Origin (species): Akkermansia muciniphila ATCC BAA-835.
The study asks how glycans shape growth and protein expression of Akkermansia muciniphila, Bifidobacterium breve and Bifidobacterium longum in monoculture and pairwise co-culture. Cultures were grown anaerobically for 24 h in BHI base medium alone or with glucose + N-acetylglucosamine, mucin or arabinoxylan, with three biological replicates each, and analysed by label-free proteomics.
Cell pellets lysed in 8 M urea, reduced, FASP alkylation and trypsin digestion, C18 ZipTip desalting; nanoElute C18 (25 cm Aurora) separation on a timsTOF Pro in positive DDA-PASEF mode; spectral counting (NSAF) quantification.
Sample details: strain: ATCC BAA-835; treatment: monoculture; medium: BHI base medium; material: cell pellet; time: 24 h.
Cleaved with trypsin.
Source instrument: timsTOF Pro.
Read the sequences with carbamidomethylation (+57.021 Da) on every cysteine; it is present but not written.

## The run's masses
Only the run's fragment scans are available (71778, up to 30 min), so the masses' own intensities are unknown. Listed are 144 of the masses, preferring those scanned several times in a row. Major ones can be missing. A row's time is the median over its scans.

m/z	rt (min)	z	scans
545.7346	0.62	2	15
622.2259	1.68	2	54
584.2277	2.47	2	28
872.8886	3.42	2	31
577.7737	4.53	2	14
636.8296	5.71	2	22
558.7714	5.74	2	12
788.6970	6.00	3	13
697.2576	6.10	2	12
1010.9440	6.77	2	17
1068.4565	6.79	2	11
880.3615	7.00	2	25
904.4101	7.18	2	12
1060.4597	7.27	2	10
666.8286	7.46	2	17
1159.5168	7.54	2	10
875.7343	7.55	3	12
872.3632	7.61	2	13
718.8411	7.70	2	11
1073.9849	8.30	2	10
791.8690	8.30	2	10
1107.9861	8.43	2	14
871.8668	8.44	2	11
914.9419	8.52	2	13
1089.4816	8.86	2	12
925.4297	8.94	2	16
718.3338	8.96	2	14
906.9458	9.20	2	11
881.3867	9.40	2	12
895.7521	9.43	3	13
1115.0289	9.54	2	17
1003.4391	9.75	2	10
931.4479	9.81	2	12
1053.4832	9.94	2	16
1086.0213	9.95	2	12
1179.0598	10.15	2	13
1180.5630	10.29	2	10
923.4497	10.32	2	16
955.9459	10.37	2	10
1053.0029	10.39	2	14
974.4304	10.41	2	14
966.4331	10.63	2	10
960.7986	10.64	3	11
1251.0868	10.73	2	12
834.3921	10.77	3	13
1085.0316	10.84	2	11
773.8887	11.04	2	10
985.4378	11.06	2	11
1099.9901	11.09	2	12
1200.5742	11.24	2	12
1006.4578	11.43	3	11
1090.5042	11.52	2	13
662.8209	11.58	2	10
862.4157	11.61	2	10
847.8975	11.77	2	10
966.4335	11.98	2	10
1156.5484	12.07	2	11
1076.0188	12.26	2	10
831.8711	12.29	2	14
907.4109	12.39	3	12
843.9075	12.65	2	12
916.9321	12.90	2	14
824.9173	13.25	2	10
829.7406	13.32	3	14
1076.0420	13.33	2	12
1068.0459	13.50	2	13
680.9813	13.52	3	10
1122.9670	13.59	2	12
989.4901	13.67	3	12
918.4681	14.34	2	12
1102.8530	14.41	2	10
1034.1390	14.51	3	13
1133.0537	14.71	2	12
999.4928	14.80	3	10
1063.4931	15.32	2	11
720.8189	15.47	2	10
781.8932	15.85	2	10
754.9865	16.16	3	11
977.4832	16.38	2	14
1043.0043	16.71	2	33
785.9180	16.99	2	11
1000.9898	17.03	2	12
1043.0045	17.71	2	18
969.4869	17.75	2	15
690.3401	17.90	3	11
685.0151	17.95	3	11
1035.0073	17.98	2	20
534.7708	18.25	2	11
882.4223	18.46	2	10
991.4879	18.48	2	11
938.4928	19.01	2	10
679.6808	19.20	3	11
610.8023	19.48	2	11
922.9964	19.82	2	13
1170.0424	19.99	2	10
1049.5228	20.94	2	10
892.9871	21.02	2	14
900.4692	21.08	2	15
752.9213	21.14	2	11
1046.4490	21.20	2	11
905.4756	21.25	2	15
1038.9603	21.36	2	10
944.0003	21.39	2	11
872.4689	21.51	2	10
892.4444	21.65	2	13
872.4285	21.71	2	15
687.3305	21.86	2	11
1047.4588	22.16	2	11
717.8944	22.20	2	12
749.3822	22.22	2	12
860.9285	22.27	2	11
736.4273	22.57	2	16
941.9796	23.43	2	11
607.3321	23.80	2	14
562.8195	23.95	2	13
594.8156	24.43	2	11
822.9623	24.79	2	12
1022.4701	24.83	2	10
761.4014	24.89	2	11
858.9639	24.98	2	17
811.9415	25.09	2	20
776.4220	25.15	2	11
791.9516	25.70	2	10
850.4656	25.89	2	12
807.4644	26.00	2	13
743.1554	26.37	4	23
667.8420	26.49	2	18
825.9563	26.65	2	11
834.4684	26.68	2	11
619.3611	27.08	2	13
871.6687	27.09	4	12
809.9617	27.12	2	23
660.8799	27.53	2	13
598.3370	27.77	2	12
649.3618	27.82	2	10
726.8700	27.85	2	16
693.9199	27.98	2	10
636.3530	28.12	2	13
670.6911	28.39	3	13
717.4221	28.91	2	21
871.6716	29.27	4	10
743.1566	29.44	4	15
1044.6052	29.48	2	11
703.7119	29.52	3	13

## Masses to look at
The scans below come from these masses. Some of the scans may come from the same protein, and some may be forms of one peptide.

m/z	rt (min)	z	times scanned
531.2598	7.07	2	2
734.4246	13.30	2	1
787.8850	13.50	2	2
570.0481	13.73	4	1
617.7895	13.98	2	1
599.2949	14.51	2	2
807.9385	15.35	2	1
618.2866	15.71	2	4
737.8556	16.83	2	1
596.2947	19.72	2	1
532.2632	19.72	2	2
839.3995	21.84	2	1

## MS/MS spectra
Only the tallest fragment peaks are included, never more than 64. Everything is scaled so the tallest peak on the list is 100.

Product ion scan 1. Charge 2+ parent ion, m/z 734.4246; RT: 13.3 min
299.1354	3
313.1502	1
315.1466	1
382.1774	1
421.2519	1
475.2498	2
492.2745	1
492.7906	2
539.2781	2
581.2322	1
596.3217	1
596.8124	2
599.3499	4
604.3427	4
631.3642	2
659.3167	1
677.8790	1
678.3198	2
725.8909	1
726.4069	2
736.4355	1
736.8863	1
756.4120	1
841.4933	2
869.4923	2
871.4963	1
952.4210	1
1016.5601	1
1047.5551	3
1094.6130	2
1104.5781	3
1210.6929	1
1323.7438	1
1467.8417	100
Assigned peaks:
- 599.3499: y5
- 604.3427: y10^2+
- 677.8790: y11^2+ +F
- 756.4120: b6
- 869.4923: b7 +L
- 1094.6130: b9 +PQ
- 596.3217: b10-NH3^2+
- 1467.8417: prec
Hits: {"LFQNRPLPQNIK": "90%"}
From: DUF3472 domain-containing protein (Amuc_1603, B2ULN6)

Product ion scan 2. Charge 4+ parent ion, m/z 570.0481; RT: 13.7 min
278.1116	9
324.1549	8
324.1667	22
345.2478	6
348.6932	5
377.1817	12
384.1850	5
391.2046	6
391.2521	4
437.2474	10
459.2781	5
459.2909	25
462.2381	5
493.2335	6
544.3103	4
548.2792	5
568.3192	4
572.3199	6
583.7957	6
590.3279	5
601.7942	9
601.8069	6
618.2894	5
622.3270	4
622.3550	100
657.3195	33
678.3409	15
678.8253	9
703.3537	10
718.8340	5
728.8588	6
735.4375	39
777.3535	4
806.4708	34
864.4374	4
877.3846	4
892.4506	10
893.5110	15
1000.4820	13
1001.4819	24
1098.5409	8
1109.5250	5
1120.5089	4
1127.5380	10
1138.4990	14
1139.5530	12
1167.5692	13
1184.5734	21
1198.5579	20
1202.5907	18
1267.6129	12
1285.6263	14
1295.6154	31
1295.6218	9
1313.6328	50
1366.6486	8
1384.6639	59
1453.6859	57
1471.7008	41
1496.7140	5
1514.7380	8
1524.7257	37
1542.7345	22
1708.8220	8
Assigned peaks:
- 345.2478: y3 +VVK
- 459.2909: y4 +N
- 622.3550: y5 +Y
- 735.4375: y6 +L
- 806.4708: y7 +A
- 893.5110: y8 +S
- 590.3279: y11^2+ +SQA
- 324.1667: b3 +SVH
- 437.2474: b4 +I
- 864.4374: b8
- 1001.4819: b9 +H
- 1098.5409: b10 +P
- 1313.6328: b12 +SQ
- 657.3195: b12^2+
- 1384.6639: b13 +A
- 1471.7008: b14 +S
- 1542.7345: b15 +A
- 1167.5692: b11-H2O
- 1295.6218: b12-H2O
- 1366.6486: b13-H2O
- 1453.6859: b14-H2O
- 1524.7257: b15-H2O
- 1514.7380: a15
- 278.1116: internal YN
- 377.1817: internal YNV
- 384.1850: internal PSQA
Hits: {"SVHINQQGHPSQASALYNVVK": "99%"}
From: DUF3472 domain-containing protein (Amuc_1603, B2ULN6)

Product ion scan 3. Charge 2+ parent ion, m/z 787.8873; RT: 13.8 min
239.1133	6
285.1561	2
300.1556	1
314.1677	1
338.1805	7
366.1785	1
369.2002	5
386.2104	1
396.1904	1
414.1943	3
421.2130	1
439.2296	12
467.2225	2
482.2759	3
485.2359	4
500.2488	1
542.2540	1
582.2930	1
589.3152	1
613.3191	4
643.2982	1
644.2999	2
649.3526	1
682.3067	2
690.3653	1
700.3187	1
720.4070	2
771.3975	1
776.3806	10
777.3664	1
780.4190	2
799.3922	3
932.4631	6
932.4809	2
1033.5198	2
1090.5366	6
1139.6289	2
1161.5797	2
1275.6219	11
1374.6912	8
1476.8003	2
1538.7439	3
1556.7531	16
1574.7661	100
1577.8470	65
Assigned peaks:
- 369.2002: y3 +HGR
- 482.2759: y4 +L
- 613.3191: y5 +M
- 776.3806: y6 +Y
- 932.4809: y8 +GV
- 1033.5198: y9 +T
- 1090.5366: y10 +G
- 1161.5797: y11 +A
- 1275.6219: y12 +N
- 1374.6912: y13 +V
- 300.1556: b3 +EAV
- 414.1943: b4 +N
- 485.2359: b5 +A
- 542.2540: b6 +G
- 643.2982: b7 +T
- 700.3187: b8 +G
- 799.3922: b9 +V
- 396.1904: b4-H2O
- 467.2225: b5-H2O
- 682.3067: b8-H2O
- 771.3975: a9
- 1574.7661: prec
- 285.1561: internal AVN
Hits: {"EAVNAGTGVYMLHGR": "99%"}
From: Glutamate 5-kinase (proB, B2UNZ7)

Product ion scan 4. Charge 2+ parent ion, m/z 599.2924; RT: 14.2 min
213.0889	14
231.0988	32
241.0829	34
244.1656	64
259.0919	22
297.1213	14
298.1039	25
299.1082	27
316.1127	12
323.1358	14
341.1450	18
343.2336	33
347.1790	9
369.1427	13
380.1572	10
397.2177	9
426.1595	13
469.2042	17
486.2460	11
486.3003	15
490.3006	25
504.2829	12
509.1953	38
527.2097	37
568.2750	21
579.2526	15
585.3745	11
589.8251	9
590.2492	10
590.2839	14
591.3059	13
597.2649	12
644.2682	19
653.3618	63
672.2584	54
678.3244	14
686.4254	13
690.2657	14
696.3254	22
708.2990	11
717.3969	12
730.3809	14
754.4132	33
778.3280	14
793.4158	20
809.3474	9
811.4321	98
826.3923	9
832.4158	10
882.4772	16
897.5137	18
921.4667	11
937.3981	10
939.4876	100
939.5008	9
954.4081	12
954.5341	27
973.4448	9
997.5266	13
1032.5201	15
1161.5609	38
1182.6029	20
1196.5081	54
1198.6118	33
Assigned peaks:
- 244.1656: y2 +PK
- 343.2336: y3 +V
- 490.3006: y4 +F
- 653.3618: y5 +Y
- 754.4132: y6 +T
- 811.4321: y7 +G
- 882.4772: y8 +A
- 939.4876: y9 +G
- 259.0919: b2 +EE
- 316.1127: b3 +G
- 954.4081: b9
- 793.4158: y7-H2O
- 397.2177: y7-H2O^2+
- 921.4667: y9-H2O
- 241.0829: b2-H2O
- 298.1039: b3-H2O
- 369.1427: b4-H2O
- 426.1595: b5-H2O
- 527.2097: b6-H2O
- 690.2657: b7-H2O
- 231.0988: a2
- 590.2839: prec-H2O^2+
- 469.2042: internal GTYF
Hits: {"EEGAGTYFVPK": "99%"}
From: Glutamate 5-kinase (proB, B2UNZ7)

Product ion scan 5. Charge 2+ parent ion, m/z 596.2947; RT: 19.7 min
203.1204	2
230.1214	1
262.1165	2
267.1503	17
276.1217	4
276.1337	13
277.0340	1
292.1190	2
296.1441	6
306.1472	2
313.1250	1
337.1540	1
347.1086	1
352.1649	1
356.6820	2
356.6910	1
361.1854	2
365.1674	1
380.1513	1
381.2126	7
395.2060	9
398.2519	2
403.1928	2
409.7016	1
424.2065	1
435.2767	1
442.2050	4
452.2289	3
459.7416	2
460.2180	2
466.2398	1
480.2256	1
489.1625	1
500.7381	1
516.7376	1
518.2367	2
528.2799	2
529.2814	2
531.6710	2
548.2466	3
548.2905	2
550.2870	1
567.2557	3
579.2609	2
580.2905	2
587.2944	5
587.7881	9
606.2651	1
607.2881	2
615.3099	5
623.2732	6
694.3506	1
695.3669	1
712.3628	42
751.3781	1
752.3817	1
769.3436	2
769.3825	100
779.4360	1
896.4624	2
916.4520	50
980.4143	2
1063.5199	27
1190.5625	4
Assigned peaks:
- 381.2126: y3 +AYK
- 528.2799: y4 +F
- 615.3099: y5 +S
- 712.3628: y6 +P
- 356.6910: y6^2+
- 769.3825: y7 +G
- 916.4520: y8 +F
- 1063.5199: y9 +F
- 276.1337: b3 +GAF
- 480.2256: b5 +FG
- 694.3506: y6-H2O
- 751.3781: y7-H2O
- 452.2289: a5
- 587.2944: prec-H2O^2+
- 587.7881: prec-NH3^2+
- 352.1649: internal FFG
- 403.1928: internal PSFA
Hits: {"GAFFGPSFAYK": "99%"}
From: DUF3472 domain-containing protein (Amuc_1603, B2ULN6)

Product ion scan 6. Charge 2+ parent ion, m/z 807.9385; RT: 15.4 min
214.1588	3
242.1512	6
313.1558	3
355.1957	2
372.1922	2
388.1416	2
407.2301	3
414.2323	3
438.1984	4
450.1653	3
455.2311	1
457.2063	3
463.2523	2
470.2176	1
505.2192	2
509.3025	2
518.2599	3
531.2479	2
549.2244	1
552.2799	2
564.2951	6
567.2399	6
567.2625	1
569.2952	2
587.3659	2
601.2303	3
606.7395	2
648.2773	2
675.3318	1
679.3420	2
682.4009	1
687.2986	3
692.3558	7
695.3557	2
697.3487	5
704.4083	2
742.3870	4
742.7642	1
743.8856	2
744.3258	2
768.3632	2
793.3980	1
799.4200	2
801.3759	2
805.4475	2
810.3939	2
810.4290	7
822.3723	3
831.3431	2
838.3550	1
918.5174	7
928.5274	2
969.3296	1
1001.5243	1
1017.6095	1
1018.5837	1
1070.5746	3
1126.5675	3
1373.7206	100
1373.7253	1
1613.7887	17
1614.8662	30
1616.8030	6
Assigned peaks:
- 463.2523: y5
- 564.2951: y6 +T
- 692.3558: y7 +Q
- 805.4475: y8 +L
- 918.5174: y9 +L
- 1017.6095: y10 +V
- 509.3025: y10^2+
- 1373.7253: y14
- 242.1512: b2 +IQ
- 697.3487: b7
- 810.4290: b8 +L
- 675.3318: y7-NH3
- 742.3870: y15-H2O^2+
- 679.3420: b7-H2O
- 793.3980: b8-NH3
- 214.1588: a2
- 799.4200: prec-NH3^2+
- 1614.8662: prec
Hits: {"IQPDGSVLLQTGGTTK": "90%"}
From: DUF3472 domain-containing protein (Amuc_1603, B2ULN6)

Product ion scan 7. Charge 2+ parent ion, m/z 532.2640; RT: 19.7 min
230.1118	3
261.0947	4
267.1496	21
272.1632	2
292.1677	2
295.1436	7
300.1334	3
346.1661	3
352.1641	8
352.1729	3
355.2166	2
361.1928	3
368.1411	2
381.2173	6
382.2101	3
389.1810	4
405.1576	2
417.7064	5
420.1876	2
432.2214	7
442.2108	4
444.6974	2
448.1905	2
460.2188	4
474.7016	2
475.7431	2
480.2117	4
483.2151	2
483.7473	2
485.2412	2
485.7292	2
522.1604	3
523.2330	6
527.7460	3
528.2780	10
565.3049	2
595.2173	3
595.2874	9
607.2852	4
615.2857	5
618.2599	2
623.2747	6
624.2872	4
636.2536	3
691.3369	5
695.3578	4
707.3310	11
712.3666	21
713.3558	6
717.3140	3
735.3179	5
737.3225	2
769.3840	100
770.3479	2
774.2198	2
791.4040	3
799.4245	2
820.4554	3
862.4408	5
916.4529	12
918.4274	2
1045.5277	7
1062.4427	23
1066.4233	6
Against scan 5, the neutral mass is about 128.06 Da lighter. Shared peaks include scan 5's y3, y4, y6, y7 and y8. Shifted by that mass: scan 5's b5 to 352.1641 (b3 here).
Assigned peaks:
- 381.2173: y3 +AYK
- 528.2780: y4 +F
- 712.3666: y6 +PS
- 769.3840: y7 +G
- 916.4529: y8 +F
- 295.1436: b2 +FF
- 352.1641: b3 +G
- 267.1496: a2
- 389.1810: internal FGPS
Hits: {"FFGPSFAYK": "98%"}
From: DUF3472 domain-containing protein (Amuc_1603, B2ULN6)

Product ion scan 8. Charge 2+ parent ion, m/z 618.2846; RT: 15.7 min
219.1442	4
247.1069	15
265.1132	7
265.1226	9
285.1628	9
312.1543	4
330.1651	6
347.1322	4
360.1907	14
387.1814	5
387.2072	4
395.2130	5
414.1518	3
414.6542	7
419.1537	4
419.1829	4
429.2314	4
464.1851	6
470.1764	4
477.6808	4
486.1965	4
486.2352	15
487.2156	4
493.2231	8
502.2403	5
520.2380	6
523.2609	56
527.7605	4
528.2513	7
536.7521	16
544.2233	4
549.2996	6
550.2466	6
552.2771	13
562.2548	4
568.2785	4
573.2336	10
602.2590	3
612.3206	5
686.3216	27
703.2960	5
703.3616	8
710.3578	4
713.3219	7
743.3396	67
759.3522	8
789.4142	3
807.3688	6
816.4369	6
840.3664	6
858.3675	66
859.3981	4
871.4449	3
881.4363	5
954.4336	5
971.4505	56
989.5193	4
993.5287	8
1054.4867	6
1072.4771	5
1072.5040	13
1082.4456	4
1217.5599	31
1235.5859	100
Assigned peaks: none made
Hits: no peptide assigned

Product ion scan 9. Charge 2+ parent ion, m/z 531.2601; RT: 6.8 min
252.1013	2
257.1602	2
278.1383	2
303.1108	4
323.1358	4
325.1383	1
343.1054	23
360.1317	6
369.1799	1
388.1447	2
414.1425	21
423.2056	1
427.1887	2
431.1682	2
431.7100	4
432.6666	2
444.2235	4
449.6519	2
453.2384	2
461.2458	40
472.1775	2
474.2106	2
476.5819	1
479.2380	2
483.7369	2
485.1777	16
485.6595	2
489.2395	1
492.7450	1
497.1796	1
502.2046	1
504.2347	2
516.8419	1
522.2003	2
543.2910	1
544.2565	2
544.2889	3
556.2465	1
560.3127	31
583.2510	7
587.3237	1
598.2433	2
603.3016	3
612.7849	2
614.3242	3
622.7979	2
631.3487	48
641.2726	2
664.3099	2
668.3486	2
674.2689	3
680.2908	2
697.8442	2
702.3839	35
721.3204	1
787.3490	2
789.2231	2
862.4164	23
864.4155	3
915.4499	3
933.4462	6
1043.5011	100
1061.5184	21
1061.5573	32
Assigned peaks:
- 461.2458: y4
- 560.3127: y5 +V
- 631.3487: y6 +A
- 702.3839: y7 +A
- 862.4164: y8 +C
- 431.7100: y8^2+
- 933.4462: y9 +A
- 360.1317: b3 +QAC
- 431.1682: b4 +A
- 502.2046: b5 +A
- 543.2910: y5-NH3
- 614.3242: y6-NH3
- 915.4499: y9-H2O
- 343.1054: b3-NH3
- 414.1425: b4-NH3
- 485.1777: b5-NH3
- 641.2726: b7-NH3
- 474.2106: a5
- 303.1108: internal ACA
Hits: {"QACAAVGQTR": "99%"}
From: Glutamate 5-kinase (proB, B2UNZ7)

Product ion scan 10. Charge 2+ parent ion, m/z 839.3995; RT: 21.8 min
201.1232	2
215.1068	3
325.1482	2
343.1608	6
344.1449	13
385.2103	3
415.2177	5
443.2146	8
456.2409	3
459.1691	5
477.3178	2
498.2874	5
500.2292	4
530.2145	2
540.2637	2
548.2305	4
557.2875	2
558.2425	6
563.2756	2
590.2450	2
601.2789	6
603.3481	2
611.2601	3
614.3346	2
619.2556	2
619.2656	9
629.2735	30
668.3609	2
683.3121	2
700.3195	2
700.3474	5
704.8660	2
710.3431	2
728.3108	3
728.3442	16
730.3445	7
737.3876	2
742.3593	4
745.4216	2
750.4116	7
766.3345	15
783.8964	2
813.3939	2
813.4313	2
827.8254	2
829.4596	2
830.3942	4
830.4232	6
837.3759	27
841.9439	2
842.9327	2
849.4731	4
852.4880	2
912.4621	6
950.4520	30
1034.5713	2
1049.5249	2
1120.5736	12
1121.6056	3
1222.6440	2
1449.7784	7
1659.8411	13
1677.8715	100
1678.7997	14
Assigned peaks:
- 548.2305: y4
- 619.2656: y5 +A
- 766.3345: y6 +F
- 837.3759: y7 +A
- 950.4520: y8 +L
- 1049.5249: y9 +V
- 1120.5736: y10 +A
- 344.1449: b3 +VED
- 443.2146: b4 +V
- 558.2425: b5 +D
- 629.2735: b6 +A
- 728.3442: b7 +V
- 912.4621: b9 +LA
- 530.2145: y4-H2O
- 611.2601: b6-H2O
- 710.3431: b7-H2O
- 201.1232: a2
- 415.2177: a4
- 601.2789: a6
- 700.3474: a7
- 830.3942: prec-H2O^2+
- 385.2103: internal VDAV
- 459.1691: internal EDVD
Hits: {"VEDVDAVLAFAEEDR": "99%"}
From: Glutamate 5-kinase (proB, B2UNZ7)

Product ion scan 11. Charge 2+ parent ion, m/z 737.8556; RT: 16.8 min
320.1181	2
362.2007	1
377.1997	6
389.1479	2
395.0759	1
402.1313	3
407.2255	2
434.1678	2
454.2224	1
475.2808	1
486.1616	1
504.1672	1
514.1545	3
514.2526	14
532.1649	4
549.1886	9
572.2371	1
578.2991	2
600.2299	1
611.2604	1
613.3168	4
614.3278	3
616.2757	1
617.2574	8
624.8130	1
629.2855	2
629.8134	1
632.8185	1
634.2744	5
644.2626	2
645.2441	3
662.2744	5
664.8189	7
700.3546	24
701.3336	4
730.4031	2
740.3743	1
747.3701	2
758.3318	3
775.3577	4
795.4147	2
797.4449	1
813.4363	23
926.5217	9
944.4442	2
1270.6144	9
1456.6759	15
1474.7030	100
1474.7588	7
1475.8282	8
Assigned peaks:
- 377.1997: y3 +MAR
- 514.2526: y4 +H
- 613.3168: y5 +V
- 700.3546: y6 +S
- 813.4363: y7 +L
- 407.2255: y7^2+
- 926.5217: y8 +I
- 578.2991: y10^2+ +ND
- 1270.6144: y11 +D
- 320.1181: b3 +FGD
- 434.1678: b4 +N
- 549.1886: b5 +D
- 662.2744: b6 +I
- 775.3577: b7 +L
- 795.4147: y7-H2O
- 532.1649: b5-NH3
- 644.2626: b6-H2O
- 645.2441: b6-NH3
- 758.3318: b7-NH3
- 944.4442: b9-NH3
- 1474.7030: prec
Hits: {"FGDNDILSVHMAR": "99%"}
From: Glutamate 5-kinase (proB, B2UNZ7)

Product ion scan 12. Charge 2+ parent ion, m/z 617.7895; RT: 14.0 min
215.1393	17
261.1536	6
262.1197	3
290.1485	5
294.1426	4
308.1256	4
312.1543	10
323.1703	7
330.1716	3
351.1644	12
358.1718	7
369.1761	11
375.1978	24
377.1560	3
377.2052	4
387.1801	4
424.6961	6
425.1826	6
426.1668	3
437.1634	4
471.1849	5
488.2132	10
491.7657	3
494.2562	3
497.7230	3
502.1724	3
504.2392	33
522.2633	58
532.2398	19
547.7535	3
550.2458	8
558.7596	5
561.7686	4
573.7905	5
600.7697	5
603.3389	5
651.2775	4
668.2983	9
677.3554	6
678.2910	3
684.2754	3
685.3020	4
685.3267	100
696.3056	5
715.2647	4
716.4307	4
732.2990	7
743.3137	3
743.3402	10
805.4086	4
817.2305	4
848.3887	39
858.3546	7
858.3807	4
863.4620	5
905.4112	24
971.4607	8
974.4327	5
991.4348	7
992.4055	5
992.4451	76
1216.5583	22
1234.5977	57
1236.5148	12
Assigned peaks:
- 261.1536: y2 +NK
- 375.1978: y3 +N
- 522.2633: y4 +F
- 685.3267: y5 +Y
- 848.3887: y6 +Y
- 424.6961: y6^2+
- 905.4112: y7 +G
- 992.4451: y8 +S
- 330.1716: b3 +EIS
- 387.1801: b4 +G
- 550.2458: b5 +Y
- 974.4327: b8 +YFN
- 358.1718: y3-NH3
- 668.2983: y5-NH3
- 488.2132: y8-NH3^2+
- 312.1543: b3-H2O
- 369.1761: b4-H2O
- 532.2398: b5-H2O
- 215.1393: a2
- 262.1197: internal FN
- 425.1826: internal YFN
- 471.1849: internal SGYY
Hits: {"EISGYYFNNK": "99%"}
From: DUF3472 domain-containing protein (Amuc_1603, B2ULN6)

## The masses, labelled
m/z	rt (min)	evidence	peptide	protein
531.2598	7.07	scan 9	QACAAVGQTR	proB
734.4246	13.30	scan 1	LFQNRPLPQNIK	DUF3472 domain-containing protein (B2ULN6)
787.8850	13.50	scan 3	EAVNAGTGVYMLHGR	proB
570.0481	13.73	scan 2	SVHINQQGHPSQASALYNVVK	DUF3472 domain-containing protein (B2ULN6)
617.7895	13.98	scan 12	EISGYYFNNK	DUF3472 domain-containing protein (B2ULN6)
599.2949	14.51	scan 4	EEGAGTYFVPK	proB
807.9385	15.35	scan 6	IQPDGSVLLQTGGTTK	DUF3472 domain-containing protein (B2ULN6)
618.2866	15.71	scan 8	unknown	-
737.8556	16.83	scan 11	FGDNDILSVHMAR	proB
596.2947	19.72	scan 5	GAFFGPSFAYK	DUF3472 domain-containing protein (B2ULN6)
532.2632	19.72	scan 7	FFGPSFAYK	DUF3472 domain-containing protein (B2ULN6)
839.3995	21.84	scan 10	VEDVDAVLAFAEEDR	proB

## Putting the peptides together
- Scans 1, 2, 5, 6, 7 and 12: 6 peptides of DUF3472 domain-containing protein (Amuc_1603, B2ULN6). These scans cover residues 35-55, 159-168, 209-219, 245-260 and 266-277 of its 294 residues.
- Scans 3, 4, 9, 10 and 11: 5 peptides of Glutamate 5-kinase (proB, B2UNZ7). These scans cover residues 69-78, 141-153, 183-197, 214-228 and 241-251 of its 261 residues.